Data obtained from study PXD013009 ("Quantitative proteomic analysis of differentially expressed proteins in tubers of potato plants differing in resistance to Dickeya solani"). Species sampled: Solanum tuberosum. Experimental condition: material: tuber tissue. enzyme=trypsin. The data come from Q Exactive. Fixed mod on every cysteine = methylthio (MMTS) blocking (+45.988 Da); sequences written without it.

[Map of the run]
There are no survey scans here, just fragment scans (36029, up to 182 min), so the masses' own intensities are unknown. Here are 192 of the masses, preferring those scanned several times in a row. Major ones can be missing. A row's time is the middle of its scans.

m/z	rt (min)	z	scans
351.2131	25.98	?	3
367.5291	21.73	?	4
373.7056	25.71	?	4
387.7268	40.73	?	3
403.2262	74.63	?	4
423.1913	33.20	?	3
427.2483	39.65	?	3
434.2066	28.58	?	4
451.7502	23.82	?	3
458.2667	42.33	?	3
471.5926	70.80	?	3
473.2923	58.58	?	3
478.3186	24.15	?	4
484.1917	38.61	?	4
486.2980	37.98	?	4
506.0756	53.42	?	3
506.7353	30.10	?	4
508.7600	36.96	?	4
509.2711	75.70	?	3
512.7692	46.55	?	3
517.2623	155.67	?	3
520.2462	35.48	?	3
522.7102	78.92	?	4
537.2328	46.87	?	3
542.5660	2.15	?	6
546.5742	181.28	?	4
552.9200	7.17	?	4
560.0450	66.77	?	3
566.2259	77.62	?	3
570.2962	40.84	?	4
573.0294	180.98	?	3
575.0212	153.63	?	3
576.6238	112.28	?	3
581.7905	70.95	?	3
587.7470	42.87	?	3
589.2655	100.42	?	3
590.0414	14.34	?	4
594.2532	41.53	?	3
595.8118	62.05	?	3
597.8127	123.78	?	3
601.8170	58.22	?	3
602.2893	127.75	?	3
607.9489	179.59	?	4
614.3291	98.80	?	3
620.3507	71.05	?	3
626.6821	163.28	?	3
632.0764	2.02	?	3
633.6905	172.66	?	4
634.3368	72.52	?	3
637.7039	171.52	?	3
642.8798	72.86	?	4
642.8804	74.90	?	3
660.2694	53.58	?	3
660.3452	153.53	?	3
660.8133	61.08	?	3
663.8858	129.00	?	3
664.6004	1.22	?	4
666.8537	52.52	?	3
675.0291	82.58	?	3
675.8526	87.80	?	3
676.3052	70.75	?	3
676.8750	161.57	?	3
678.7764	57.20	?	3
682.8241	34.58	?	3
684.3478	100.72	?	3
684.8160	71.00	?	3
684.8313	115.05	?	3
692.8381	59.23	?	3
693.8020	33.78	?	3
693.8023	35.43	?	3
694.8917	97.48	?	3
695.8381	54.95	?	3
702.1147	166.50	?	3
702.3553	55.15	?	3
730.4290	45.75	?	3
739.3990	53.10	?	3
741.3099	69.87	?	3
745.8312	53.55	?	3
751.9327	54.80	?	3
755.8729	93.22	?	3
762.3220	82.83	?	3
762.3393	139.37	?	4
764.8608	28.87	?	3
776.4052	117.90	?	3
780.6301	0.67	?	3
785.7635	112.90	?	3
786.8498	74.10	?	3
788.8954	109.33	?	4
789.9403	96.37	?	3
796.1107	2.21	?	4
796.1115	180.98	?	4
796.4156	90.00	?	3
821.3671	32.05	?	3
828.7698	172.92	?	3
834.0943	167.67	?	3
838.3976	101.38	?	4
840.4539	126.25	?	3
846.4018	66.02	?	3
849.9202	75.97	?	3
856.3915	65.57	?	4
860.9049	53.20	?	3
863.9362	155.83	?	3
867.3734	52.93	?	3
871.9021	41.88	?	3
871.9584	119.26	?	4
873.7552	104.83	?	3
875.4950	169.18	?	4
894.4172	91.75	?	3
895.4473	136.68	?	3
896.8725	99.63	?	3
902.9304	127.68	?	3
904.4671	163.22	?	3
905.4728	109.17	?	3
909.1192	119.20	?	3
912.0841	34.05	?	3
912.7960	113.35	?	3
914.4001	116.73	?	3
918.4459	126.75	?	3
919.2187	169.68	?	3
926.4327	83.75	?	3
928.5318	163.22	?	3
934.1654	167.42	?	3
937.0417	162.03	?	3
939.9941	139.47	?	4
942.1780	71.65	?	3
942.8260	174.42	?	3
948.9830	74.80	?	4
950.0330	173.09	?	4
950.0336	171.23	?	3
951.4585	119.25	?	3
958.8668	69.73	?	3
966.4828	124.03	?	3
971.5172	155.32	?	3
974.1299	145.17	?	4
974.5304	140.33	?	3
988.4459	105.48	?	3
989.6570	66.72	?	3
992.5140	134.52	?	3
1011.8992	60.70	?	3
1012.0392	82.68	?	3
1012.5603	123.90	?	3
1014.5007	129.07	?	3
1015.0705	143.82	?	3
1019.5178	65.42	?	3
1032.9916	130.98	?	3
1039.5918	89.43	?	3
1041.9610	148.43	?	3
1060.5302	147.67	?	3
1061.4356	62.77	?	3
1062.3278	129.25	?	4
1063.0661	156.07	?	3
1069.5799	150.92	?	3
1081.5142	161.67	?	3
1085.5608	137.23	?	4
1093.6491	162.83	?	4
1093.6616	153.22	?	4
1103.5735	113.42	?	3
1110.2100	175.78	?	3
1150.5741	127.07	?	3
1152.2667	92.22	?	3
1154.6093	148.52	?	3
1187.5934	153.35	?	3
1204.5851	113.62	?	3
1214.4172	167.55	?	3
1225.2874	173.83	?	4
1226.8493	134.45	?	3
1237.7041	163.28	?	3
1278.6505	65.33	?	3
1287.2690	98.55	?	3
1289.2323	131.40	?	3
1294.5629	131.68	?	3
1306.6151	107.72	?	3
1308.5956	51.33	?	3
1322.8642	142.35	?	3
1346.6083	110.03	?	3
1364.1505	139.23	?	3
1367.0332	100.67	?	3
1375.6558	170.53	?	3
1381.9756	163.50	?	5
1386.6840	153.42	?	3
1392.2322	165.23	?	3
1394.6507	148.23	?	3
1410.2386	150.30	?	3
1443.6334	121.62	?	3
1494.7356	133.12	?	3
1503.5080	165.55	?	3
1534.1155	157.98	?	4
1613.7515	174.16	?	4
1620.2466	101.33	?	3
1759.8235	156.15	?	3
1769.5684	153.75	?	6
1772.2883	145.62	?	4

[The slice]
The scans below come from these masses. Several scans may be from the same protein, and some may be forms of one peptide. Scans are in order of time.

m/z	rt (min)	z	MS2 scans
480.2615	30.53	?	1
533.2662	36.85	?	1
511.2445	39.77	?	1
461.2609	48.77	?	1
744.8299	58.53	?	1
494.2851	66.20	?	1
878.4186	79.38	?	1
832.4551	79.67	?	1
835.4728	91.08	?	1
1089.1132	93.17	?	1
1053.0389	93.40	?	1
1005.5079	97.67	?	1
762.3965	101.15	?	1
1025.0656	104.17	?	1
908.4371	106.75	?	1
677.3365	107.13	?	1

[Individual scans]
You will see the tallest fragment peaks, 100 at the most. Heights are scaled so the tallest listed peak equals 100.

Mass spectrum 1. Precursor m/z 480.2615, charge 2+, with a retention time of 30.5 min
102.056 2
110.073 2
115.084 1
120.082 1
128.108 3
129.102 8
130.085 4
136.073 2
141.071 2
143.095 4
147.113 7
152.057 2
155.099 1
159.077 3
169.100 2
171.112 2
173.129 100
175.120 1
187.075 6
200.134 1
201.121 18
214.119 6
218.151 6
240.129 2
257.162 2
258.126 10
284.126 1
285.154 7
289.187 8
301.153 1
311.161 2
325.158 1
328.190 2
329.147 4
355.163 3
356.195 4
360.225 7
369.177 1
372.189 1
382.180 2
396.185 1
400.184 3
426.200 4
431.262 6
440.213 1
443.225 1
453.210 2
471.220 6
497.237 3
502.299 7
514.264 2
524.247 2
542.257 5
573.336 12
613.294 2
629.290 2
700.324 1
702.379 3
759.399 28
Peak labels: 147.113 [y(1) +K], 218.151 [y(2) +A], 289.187 [y(3) +A], 360.225 [y(4) +A], 431.262 [y(5) +A], 502.299 [y(6) +A], 573.336 [y(7) +A], 702.379 [y(8) +E], 759.399 [y(9) +G], 201.121 [b(2) +SL], 129.102 [y(1)-18], 130.085 [y(1)-17], 369.177 [b(4)-18], 440.213 [b(5)-18], 173.129 [a(2)], 171.112 [internal LG], 214.119 [internal AAA], 285.154 [internal AAAA], 329.147 [internal GEAA], 102.056 [imm. E]
Proposed sequence: SLGEAAAAAAK (99%)

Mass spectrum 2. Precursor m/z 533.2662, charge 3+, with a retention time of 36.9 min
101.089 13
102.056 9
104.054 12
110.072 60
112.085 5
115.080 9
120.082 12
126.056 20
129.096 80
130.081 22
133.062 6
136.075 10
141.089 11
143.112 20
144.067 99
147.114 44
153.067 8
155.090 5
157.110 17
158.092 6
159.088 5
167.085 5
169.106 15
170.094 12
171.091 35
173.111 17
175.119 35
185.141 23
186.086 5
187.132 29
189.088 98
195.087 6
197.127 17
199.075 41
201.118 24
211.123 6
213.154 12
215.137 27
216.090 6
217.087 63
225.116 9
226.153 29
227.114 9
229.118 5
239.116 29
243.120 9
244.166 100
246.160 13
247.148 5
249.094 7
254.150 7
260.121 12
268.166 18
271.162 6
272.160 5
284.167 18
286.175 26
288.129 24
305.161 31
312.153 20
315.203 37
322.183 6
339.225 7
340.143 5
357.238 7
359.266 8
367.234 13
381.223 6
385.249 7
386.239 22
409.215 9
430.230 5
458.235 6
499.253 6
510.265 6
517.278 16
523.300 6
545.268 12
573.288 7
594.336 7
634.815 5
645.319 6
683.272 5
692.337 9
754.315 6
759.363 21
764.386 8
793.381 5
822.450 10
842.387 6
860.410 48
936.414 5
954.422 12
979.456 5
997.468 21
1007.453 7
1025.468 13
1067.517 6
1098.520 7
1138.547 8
Peak labels: 147.114 [y(1) +K], 244.166 [y(2) +P], 315.203 [y(3) +A], 430.230 [y(4) +D], 645.319 [y(6) +QS], 759.363 [y(7) +N], 860.410 [y(8) +T], 997.468 [y(9) +H], 1098.520 [y(10) +T], 634.815 [y(12)(2+) +GL], 226.153 [y(2)-18], 499.253 [y(5)-18], 979.456 [y(9)-18], 199.075 [b(2)-18], 312.153 [b(3)-18], 189.088 [a(2)], 254.150 [internal TLG-18], 272.160 [internal TLG], 110.072 [imm. H]
Proposed sequence: DTLGLTHTNQSDAPK (99%)

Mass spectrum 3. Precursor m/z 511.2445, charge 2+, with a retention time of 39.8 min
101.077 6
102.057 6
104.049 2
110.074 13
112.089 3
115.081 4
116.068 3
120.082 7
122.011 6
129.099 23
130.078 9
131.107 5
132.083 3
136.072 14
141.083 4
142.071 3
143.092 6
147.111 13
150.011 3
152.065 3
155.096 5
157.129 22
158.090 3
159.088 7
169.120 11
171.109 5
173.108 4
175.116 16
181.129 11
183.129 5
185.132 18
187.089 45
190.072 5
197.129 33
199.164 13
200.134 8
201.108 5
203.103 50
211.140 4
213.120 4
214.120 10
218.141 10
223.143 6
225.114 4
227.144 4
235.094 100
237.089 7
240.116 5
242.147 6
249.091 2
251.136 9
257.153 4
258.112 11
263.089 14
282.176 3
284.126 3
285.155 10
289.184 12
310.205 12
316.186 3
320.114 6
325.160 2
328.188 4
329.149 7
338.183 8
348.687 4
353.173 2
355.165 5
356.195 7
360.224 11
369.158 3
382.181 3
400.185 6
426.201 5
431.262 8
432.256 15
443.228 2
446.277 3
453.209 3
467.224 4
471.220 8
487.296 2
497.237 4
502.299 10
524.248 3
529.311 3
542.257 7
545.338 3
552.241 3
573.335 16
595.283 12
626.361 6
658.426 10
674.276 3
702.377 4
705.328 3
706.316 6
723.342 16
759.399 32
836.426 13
Peak labels: 147.111 [y(1) +K], 289.184 [y(3) +AA], 360.224 [y(4) +A], 431.262 [y(5) +A], 502.299 [y(6) +A], 573.335 [y(7) +A], 702.377 [y(8) +E], 759.399 [y(9) +G], 263.089 [b(2) +CL], 122.011 [a(1)], 235.094 [a(2)], 214.120 [internal AAA], 285.155 [internal AAAA]
Proposed sequence: CLGEAAAAAAK (99%)

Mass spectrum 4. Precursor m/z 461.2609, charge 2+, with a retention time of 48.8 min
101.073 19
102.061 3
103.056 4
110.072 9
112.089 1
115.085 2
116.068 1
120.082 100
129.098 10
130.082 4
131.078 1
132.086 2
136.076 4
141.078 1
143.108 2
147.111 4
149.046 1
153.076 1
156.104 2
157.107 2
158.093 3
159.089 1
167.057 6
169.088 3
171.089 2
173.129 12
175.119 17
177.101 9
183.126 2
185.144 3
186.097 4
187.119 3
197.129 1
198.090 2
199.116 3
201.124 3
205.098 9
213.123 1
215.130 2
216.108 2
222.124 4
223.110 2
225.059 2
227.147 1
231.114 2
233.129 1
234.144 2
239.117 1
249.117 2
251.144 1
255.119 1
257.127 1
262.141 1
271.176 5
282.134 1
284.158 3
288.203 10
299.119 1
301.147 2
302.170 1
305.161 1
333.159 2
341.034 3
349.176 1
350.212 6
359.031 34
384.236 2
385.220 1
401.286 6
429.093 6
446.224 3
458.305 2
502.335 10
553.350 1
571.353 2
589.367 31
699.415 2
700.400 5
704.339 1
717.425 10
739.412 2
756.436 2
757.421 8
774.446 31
Peak labels: 175.119 [y(1) +R], 288.203 [y(2) +L], 401.286 [y(3) +I], 502.335 [y(4) +T], 589.367 [y(5) +S], 717.425 [y(6) +Q], 774.446 [y(7) +G], 205.098 [b(2) +FG], 333.159 [b(3) +Q], 157.107 [y(1)-18], 158.093 [y(1)-17], 271.176 [y(2)-17], 571.353 [y(5)-18], 699.415 [y(6)-18], 700.400 [y(6)-17], 350.212 [y(6)-18(2+)], 756.436 [y(7)-18], 757.421 [y(7)-17], 177.101 [a(2)], 305.161 [a(3)], 302.170 [internal STI], 120.082 [imm. F]
Proposed sequence: FGQSTILR (99%)

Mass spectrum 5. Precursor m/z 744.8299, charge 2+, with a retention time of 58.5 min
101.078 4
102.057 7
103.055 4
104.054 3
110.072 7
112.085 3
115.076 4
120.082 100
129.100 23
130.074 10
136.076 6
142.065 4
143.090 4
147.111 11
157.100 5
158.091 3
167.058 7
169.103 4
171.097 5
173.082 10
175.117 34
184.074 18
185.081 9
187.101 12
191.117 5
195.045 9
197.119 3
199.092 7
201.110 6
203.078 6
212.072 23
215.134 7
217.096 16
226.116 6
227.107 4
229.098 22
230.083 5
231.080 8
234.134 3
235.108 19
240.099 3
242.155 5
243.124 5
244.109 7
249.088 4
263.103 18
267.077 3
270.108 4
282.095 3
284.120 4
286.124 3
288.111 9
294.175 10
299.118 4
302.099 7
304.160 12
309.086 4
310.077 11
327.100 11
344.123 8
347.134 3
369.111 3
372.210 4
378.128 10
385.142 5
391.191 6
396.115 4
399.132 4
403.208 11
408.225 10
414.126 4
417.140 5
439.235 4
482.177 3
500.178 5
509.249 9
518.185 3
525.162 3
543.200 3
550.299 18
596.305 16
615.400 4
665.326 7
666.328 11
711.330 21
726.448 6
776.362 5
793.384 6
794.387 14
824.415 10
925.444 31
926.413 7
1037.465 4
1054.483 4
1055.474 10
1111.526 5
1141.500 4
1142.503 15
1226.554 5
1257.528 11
Peak labels: 147.111 [y(1) +K], 408.225 [y(3) +NF], 596.305 [y(5) +ST], 711.330 [y(6) +D], 824.415 [y(7) +I], 1111.526 [y(10) +GET], 1226.554 [y(11) +D], 263.103 [b(2) +FD], 378.128 [b(3) +D], 417.140 [b(4)-18], 235.108 [a(2)], 302.099 [internal DGE], 102.057 [imm. E], 120.082 [imm. F]
Proposed sequence: FDDGETIDSTNFK (99%)

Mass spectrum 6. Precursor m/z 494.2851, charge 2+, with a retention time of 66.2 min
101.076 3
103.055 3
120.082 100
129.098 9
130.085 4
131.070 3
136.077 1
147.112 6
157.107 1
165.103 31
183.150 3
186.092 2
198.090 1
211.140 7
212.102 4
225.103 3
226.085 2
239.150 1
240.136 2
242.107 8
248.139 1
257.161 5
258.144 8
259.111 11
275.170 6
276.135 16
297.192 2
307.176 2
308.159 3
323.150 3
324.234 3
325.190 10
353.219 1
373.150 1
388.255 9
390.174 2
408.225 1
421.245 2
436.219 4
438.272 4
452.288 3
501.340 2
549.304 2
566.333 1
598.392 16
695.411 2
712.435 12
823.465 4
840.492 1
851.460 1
Peak labels: 147.112 [y(1) +K], 275.170 [y(2) +Q], 388.255 [y(3) +L], 501.340 [y(4) +L], 598.392 [y(5) +P], 712.435 [y(6) +N], 840.492 [y(7) +Q], 276.135 [b(2) +FQ], 390.174 [b(3) +N], 130.085 [y(1)-17], 257.161 [y(2)-18], 258.144 [y(2)-17], 695.411 [y(6)-17], 823.465 [y(7)-17], 259.111 [b(2)-17], 373.150 [b(3)-17], 248.139 [a(2)], 212.102 [internal NP], 438.272 [internal NPLL], 452.288 [internal PLLQ], 120.082 [imm. F]
Proposed sequence: FQNPLLQK (99%)

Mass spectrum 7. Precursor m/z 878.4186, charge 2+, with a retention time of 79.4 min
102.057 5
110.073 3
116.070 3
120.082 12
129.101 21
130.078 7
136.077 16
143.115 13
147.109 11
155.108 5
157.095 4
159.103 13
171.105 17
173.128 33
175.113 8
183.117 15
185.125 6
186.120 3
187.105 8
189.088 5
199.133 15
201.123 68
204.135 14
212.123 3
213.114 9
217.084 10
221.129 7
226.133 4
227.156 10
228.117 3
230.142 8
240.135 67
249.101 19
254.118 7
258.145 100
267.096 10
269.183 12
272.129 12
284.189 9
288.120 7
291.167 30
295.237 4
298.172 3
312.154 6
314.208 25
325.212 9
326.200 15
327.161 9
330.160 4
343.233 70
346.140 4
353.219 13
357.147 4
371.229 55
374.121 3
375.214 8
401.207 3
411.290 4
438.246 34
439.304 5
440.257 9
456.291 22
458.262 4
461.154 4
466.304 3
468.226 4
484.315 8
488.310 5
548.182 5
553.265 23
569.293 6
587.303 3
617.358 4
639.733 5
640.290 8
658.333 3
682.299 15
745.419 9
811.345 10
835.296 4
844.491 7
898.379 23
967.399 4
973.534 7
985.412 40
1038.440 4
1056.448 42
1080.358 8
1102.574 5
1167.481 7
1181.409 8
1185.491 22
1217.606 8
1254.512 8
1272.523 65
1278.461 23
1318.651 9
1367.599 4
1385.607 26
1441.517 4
Peak labels: 204.135 [y(2) +GK], 291.167 [y(3) +S], 553.265 [y(5) +DF], 682.299 [y(6) +E], 811.345 [y(7) +E], 898.379 [y(8) +S], 985.412 [y(9) +S], 1056.448 [y(10) +A], 1185.491 [y(11) +E], 1272.523 [y(12) +S], 1385.607 [y(13) +L], 201.123 [b(2) +LS], 258.145 [b(3) +G], 371.229 [b(4) +L], 484.315 [b(5) +L], 129.101 [y(1)-18], 187.105 [y(2)-17], 967.399 [y(9)-18], 1038.440 [y(10)-18], 1167.481 [y(11)-18], 1254.512 [y(12)-18], 1367.599 [y(13)-18], 240.135 [b(3)-18], 353.219 [b(4)-18], 466.304 [b(5)-18], 173.128 [a(2)], 343.233 [a(4)], 189.088 [internal SE-28], 217.084 [internal SE], 288.120 [internal SEA], 314.208 [internal LLS], 374.121 [internal EED], 461.154 [internal SEED], 120.082 [imm. F]
Proposed sequence: LSGLLSEASSEEDFSGK (99%)

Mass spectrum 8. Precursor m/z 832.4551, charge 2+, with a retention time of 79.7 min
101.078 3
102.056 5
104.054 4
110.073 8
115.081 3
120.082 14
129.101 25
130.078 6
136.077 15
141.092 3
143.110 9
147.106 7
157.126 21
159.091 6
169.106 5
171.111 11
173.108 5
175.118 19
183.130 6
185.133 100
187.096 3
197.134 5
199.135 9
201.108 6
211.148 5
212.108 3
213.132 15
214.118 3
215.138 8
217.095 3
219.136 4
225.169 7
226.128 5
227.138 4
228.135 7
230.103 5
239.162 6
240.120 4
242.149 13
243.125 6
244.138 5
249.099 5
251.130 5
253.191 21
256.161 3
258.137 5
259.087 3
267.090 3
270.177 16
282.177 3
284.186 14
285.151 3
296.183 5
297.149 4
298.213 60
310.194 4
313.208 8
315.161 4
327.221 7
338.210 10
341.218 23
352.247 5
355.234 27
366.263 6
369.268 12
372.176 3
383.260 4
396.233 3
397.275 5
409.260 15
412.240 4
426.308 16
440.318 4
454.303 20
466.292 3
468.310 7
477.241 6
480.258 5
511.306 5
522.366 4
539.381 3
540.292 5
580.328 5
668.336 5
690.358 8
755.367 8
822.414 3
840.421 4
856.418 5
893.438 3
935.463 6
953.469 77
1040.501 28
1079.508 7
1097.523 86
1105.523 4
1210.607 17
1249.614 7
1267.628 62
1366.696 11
Peak labels: 175.118 [y(1) +R], 480.258 [y(4) +AAY], 668.336 [y(6) +ST], 755.367 [y(7) +S], 856.418 [y(8) +T], 953.469 [y(9) +P], 477.241 [y(9)(2+)], 1040.501 [y(10) +S], 1097.523 [y(11) +G], 1210.607 [y(12) +L], 1267.628 [y(13) +G], 1366.696 [y(14) +V], 298.213 [b(3) +IAL], 454.303 [b(5) +VG], 935.463 [y(9)-18], 1079.508 [y(11)-18], 1249.614 [y(13)-18], 426.308 [a(5)], 228.135 [internal GLG], 341.218 [internal ALVG], 136.077 [imm. Y]
Proposed sequence: IALVGLGSPTSSTAAYR (99%)

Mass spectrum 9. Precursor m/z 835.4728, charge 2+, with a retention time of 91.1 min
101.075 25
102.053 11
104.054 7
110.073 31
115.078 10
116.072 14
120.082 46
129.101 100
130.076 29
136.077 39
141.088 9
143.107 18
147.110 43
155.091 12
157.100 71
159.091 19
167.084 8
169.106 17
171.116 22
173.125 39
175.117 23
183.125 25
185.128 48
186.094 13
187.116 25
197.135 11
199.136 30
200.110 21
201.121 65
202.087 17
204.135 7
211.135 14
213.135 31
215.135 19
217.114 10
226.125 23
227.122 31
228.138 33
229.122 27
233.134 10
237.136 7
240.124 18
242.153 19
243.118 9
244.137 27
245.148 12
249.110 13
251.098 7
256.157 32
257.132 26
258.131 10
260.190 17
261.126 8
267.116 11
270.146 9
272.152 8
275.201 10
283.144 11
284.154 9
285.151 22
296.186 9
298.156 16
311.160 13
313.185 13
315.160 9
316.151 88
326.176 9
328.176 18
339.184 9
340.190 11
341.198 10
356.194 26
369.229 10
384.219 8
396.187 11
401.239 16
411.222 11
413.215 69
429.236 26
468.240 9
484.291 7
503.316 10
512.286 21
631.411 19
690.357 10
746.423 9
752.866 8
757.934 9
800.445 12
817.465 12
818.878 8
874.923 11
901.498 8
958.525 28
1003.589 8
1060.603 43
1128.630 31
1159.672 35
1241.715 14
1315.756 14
Peak labels: 901.498 [y(8)], 958.525 [y(9) +G], 1128.630 [y(11) +GL], 1241.715 [y(12) +L], 201.121 [b(2) +SL], 316.151 [b(3) +D], 429.236 [b(4) +I], 411.222 [b(4)-18], 401.239 [a(4)]
Proposed sequence: SLDILGLGTGPEIEKK (90%)

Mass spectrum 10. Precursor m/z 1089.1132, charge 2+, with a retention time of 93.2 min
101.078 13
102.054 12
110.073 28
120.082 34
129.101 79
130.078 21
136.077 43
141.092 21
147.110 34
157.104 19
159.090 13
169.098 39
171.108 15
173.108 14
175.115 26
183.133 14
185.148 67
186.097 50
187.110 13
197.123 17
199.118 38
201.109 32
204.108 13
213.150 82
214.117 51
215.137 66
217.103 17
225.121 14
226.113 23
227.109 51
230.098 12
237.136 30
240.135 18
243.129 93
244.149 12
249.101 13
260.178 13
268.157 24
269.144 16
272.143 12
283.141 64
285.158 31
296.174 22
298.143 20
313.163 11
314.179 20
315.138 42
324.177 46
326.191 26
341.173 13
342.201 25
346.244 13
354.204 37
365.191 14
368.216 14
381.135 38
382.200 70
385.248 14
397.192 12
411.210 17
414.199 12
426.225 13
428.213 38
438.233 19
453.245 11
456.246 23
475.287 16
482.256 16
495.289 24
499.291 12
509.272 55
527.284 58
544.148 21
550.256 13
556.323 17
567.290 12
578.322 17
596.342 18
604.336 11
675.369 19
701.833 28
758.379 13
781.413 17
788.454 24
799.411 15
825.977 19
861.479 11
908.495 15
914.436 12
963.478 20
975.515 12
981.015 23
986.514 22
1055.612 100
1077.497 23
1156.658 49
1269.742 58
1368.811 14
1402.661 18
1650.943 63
Peak labels: 147.110 [y(1) +K], 346.244 [y(3) +AK], 475.287 [y(4) +E], 604.336 [y(5) +E], 675.369 [y(6) +A], 788.454 [y(7) +L], 1055.612 [y(10) +PAV], 1156.658 [y(11) +T], 1269.742 [y(12) +L], 1368.811 [y(13) +V], 1650.943 [y(16) +PAN], 825.977 [y(16)(2+)], 243.129 [b(2) +EL], 342.201 [b(3) +V], 456.246 [b(4) +N], 527.284 [b(5) +A], 908.495 [b(9)], 225.121 [b(2)-18], 438.233 [b(4)-18], 509.272 [b(5)-18], 102.054 [a(1)], 215.137 [a(2)], 499.291 [a(5)], 240.135 [internal APA], 283.141 [internal NAP], 285.158 [internal VNA], 596.342 [internal PANVLT]
Proposed sequence: ELVNAPANVLTPAVLAEEAKK (99%)

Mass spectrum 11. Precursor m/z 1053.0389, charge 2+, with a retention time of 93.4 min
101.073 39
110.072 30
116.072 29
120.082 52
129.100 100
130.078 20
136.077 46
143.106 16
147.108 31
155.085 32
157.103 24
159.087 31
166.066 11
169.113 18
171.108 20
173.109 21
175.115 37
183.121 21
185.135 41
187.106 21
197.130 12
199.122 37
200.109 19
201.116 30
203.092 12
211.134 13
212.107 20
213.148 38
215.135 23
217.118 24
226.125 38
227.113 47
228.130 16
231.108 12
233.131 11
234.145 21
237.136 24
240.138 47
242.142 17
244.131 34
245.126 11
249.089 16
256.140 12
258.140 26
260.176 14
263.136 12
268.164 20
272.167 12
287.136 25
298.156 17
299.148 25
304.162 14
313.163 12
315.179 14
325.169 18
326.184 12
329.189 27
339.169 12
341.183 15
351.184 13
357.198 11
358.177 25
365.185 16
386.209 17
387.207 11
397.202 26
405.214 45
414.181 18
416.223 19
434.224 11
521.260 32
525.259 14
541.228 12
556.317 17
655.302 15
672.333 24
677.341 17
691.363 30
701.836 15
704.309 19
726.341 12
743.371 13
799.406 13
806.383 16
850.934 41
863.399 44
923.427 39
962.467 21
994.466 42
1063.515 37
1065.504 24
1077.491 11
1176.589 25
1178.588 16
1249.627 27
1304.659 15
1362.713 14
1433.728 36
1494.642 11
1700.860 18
Peak labels: 234.145 [y(2) +SK], 434.224 [y(4) +AE], 521.260 [y(5) +S], 691.363 [y(7) +GL], 806.383 [y(8) +D], 994.466 [y(10) +ST], 1065.504 [y(11) +A], 1178.588 [y(12) +L], 1249.627 [y(13) +A], 1362.713 [y(14) +I], 1433.728 [y(15) +A], 287.136 [b(3) +SAQ], 358.177 [b(4) +A], 672.333 [b(7) +SNI], 743.371 [b(8) +A], 217.118 [y(2)-17], 541.228 [b(6)-18], 655.302 [b(7)-17], 726.341 [b(8)-17]
Proposed sequence: SAQASNIAIALASTDGLSAESK (99%)

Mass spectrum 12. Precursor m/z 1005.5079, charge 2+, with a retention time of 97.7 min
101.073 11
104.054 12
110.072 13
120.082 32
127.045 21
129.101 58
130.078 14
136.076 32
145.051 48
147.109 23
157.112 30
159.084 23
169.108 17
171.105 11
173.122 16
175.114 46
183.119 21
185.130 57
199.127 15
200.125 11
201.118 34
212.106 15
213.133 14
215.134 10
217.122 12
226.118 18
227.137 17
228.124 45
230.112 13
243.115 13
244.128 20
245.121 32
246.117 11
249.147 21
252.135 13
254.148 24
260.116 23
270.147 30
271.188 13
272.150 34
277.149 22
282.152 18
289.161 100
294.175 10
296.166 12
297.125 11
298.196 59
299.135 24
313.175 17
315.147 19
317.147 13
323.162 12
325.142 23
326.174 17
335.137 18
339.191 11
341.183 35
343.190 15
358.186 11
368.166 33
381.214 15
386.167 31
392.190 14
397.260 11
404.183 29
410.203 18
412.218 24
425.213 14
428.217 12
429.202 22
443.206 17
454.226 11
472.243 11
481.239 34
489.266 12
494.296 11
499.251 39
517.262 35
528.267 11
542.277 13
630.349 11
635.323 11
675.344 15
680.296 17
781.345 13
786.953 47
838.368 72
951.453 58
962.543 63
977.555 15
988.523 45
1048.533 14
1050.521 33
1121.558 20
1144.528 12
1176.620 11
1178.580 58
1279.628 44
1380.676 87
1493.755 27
Peak labels: 289.161 [y(2) +NR], 680.296 [y(5) +FED], 781.345 [y(6) +T], 838.368 [y(7) +G], 951.453 [y(8) +L], 1050.521 [y(9) +V], 1121.558 [y(10) +A], 1178.580 [y(11) +G], 1279.628 [y(12) +T], 1380.676 [y(13) +T], 1493.755 [y(14) +I], 517.262 [b(6)], 630.349 [b(7) +I], 270.147 [b(3)-18], 341.183 [b(4)-18], 428.217 [b(5)-18], 499.251 [b(6)-18], 489.266 [a(6)], 230.112 [internal ASA], 317.147 [internal SASA], 120.082 [imm. F]
Proposed sequence: LSSASAITTGAVLGTFEDNR (99%)

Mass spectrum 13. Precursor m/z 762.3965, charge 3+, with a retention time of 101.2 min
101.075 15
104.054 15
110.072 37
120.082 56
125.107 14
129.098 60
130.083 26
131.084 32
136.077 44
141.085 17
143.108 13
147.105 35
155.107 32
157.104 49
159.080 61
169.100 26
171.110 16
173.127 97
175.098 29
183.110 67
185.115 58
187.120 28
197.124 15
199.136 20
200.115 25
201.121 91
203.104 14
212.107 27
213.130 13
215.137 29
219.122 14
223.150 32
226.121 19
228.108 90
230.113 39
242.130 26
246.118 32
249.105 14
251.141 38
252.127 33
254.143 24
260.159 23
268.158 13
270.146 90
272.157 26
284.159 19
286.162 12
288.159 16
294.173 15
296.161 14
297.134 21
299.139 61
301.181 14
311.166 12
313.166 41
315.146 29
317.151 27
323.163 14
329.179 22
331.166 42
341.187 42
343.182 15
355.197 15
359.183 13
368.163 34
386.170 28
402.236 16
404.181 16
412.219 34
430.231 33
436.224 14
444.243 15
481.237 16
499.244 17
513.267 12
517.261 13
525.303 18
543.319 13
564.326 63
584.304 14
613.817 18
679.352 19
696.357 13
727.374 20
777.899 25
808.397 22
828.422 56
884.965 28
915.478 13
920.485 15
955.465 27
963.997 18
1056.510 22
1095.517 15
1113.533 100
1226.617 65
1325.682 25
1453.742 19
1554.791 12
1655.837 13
Against scan 12, this peptide measures about 275.17 Da heavier. Shared peaks include that scan's b(6). Moved by the same mass: that scan's y(2) to 564.326 (y(4) here), y(5) to 955.465 (y(7) here), y(6) to 1056.510 (y(8) here), y(7) to 1113.533 (y(9) here), y(8) to 1226.617 (y(10) here).
Peak labels: 564.326 [y(4)], 679.352 [y(5) +D], 808.397 [y(6) +E], 955.465 [y(7) +F], 1056.510 [y(8) +T], 1113.533 [y(9) +G], 1226.617 [y(10) +L], 613.817 [y(10)(2+)], 1325.682 [y(11) +V], 1453.742 [y(13) +GA], 727.374 [y(13)(2+)], 1554.791 [y(14) +T], 777.899 [y(14)(2+)], 1655.837 [y(15) +T], 828.422 [y(15)(2+)], 884.965 [y(16)(2+) +I], 920.485 [y(17)(2+) +A], 963.997 [y(18)(2+) +S], 201.121 [b(2) +LS], 288.159 [b(3) +S], 517.261 [b(6) +ASA], 1095.517 [y(9)-18], 270.146 [b(3)-18], 173.127 [a(2)], 260.159 [a(3)], 230.113 [internal ASA], 329.179 [internal TGAV], 120.082 [imm. F]
Proposed sequence: LSSASAITTGAVLGTFEDNRFK (99%)

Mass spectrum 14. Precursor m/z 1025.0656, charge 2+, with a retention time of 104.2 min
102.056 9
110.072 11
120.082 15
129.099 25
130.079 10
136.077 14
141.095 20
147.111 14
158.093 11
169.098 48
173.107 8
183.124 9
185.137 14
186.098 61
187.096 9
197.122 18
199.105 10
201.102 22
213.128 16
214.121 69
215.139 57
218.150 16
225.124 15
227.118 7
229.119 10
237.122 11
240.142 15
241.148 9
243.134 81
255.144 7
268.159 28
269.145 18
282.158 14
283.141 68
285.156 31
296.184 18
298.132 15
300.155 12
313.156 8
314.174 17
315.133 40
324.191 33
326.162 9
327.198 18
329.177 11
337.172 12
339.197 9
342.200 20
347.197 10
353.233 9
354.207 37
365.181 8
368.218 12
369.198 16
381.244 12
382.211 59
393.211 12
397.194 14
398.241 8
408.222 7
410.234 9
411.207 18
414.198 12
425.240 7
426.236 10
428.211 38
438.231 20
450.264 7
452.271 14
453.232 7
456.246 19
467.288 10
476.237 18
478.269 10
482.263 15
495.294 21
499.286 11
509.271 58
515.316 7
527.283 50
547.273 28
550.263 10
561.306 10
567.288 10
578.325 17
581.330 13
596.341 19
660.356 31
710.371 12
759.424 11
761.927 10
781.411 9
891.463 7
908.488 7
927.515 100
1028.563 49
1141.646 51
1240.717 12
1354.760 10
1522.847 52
Relative to scan 10, the neutral mass is about 128.10 Da lighter. Recurring here: that scan's b(2), b(3), b(4), b(5), b(9) and y(1). Moved by the same mass: scan 10's y(3) to 218.150 (y(2) here), y(4) to 347.197 (y(3) here), y(5) to 476.237 (y(4) here), y(6) to 547.273 (y(5) here), y(7) to 660.356 (y(6) here).
Peak labels: 147.111 [y(1) +K], 218.150 [y(2) +A], 347.197 [y(3) +E], 476.237 [y(4) +E], 547.273 [y(5) +A], 660.356 [y(6) +L], 759.424 [y(7) +V], 927.515 [y(9) +PA], 1028.563 [y(10) +T], 1141.646 [y(11) +L], 1240.717 [y(12) +V], 1354.760 [y(13) +N], 1522.847 [y(15) +PA], 761.927 [y(15)(2+)], 243.134 [b(2) +EL], 342.200 [b(3) +V], 456.246 [b(4) +N], 527.283 [b(5) +A], 908.488 [b(9)], 225.124 [b(2)-18], 324.191 [b(3)-18], 438.231 [b(4)-18], 509.271 [b(5)-18], 891.463 [b(9)-17], 102.056 [a(1)], 215.139 [a(2)], 499.286 [a(5)], 283.141 [internal NAP], 285.156 [internal VNA], 382.211 [internal VNAP], 398.241 [internal LVNA], 495.294 [internal PANVL], 581.330 [internal PAVLAE], 596.341 [internal PANVLT]
Proposed sequence: ELVNAPANVLTPAVLAEEAK (99%)

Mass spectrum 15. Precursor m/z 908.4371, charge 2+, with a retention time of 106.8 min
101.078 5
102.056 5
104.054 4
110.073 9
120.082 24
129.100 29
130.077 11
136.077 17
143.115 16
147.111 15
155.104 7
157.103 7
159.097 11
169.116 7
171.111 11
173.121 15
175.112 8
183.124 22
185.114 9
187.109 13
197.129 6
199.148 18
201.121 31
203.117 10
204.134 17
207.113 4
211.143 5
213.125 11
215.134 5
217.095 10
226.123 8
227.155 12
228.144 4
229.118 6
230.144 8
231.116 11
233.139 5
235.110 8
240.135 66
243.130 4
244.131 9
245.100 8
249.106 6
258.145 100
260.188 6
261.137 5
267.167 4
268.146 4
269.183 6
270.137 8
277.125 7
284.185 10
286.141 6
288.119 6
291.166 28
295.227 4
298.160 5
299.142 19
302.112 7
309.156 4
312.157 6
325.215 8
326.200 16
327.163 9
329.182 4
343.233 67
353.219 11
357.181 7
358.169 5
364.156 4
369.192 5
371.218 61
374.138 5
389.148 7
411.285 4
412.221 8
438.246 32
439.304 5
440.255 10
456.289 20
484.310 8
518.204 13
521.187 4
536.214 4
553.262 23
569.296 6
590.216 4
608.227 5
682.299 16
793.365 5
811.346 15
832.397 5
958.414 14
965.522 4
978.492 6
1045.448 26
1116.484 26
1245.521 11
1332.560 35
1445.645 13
Peak labels: 147.111 [y(1) +K], 204.134 [y(2) +G], 291.166 [y(3) +S], 553.262 [y(5) +DF], 682.299 [y(6) +E], 811.346 [y(7) +E], 958.414 [y(8) +F], 1045.448 [y(9) +S], 1116.484 [y(10) +A], 1245.521 [y(11) +E], 1332.560 [y(12) +S], 1445.645 [y(13) +L], 201.121 [b(2) +LS], 258.145 [b(3) +G], 484.310 [b(5) +LL], 187.109 [y(2)-17], 240.135 [b(3)-18], 353.219 [b(4)-18], 288.119 [internal SEA], 521.187 [internal FEED], 102.056 [imm. E], 120.082 [imm. F]
Proposed sequence: LSGLLSEASFEEDFSGK (99%)

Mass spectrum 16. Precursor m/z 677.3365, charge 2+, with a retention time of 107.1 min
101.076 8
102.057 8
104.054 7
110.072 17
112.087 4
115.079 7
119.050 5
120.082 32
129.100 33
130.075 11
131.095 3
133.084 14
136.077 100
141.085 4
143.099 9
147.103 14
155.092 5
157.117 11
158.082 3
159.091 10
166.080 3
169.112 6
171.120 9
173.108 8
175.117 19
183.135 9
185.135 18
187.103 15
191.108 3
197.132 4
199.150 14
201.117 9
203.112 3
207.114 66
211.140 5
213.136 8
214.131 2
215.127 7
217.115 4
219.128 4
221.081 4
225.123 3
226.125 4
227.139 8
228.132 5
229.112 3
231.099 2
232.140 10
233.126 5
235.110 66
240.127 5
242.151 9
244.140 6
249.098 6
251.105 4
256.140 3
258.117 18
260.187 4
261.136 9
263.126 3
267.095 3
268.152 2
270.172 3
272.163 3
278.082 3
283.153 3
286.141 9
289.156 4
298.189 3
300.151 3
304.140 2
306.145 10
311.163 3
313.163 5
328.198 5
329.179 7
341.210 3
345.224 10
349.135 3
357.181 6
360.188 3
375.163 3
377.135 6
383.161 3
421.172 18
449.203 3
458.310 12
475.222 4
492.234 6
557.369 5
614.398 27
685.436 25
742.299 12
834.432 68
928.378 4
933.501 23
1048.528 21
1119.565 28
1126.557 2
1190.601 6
Peak labels: 175.117 [y(1) +R], 232.140 [y(2) +G], 345.224 [y(3) +L], 458.310 [y(4) +I], 614.398 [y(6) +GV], 685.436 [y(7) +A], 834.432 [y(8) +C], 933.501 [y(9) +V], 1048.528 [y(10) +D], 1119.565 [y(11) +A], 1190.601 [y(12) +A], 235.110 [b(2) +YA], 306.145 [b(3) +A], 421.172 [b(4) +D], 214.131 [y(2)-18], 328.198 [y(3)-17], 207.114 [a(2)], 228.132 [internal AGV], 286.141 [internal ADV], 112.087 [imm. R-17], 136.077 [imm. Y]
Proposed sequence: YAADVCAGVILGR (99%)

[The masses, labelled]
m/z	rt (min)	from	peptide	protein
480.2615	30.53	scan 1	SLGEAAAAAAK	Cytosol aminopeptidase domain-containing protein (A0ABQ7W256)
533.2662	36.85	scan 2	DTLGLTHTNQSDAPK	Cytosol aminopeptidase domain-containing protein (A0ABQ7W256)
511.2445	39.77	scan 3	CLGEAAAAAAK	a variant or close relative of Cytosol aminopeptidase domain-containing protein (A0ABQ7W256)
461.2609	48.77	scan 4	FGQSTILR	Cytosol aminopeptidase domain-containing protein (A0ABQ7W256)
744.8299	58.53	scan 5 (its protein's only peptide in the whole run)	FDDGETIDSTNFK	Uncharacterized protein (A0ABQ7W5C3) (rests on one peptide)
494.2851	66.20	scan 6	FQNPLLQK	Cytosol aminopeptidase domain-containing protein (A0ABQ7W256)
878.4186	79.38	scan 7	LSGLLSEASSEEDFSGK	a variant or close relative of Cytosol aminopeptidase domain-containing protein (A0ABQ7W256)
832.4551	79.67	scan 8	IALVGLGSPTSSTAAYR	a variant or close relative of Cytosol aminopeptidase domain-containing protein (A0ABQ7W256)
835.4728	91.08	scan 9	SLDILGLGTGPEIEKK	Cytosol aminopeptidase domain-containing protein (A0ABQ7W256)
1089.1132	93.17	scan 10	ELVNAPANVLTPAVLAEEAKK	Cytosol aminopeptidase domain-containing protein (A0ABQ7W256)
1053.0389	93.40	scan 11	SAQASNIAIALASTDGLSAESK	Cytosol aminopeptidase domain-containing protein (A0ABQ7W256)
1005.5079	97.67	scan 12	LSSASAITTGAVLGTFEDNR	Cytosol aminopeptidase domain-containing protein (A0ABQ7W256)
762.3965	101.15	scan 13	LSSASAITTGAVLGTFEDNRFK	Cytosol aminopeptidase domain-containing protein (A0ABQ7W256)
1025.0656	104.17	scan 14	ELVNAPANVLTPAVLAEEAK	Cytosol aminopeptidase domain-containing protein (A0ABQ7W256)
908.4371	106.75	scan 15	LSGLLSEASFEEDFSGK	Cytosol aminopeptidase domain-containing protein (A0ABQ7W256)
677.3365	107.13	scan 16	YAADVCAGVILGR	Cytosol aminopeptidase domain-containing protein (A0ABQ7W256)

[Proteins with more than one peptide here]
- Scans 1, 2, 3, 4, 6, 7, 8, 9, 10, 11, 12, 13, 14, 15 and 16: 15 peptides of Cytosol aminopeptidase domain-containing protein (KY290_011528, A0ABQ7W256) or of its close relatives.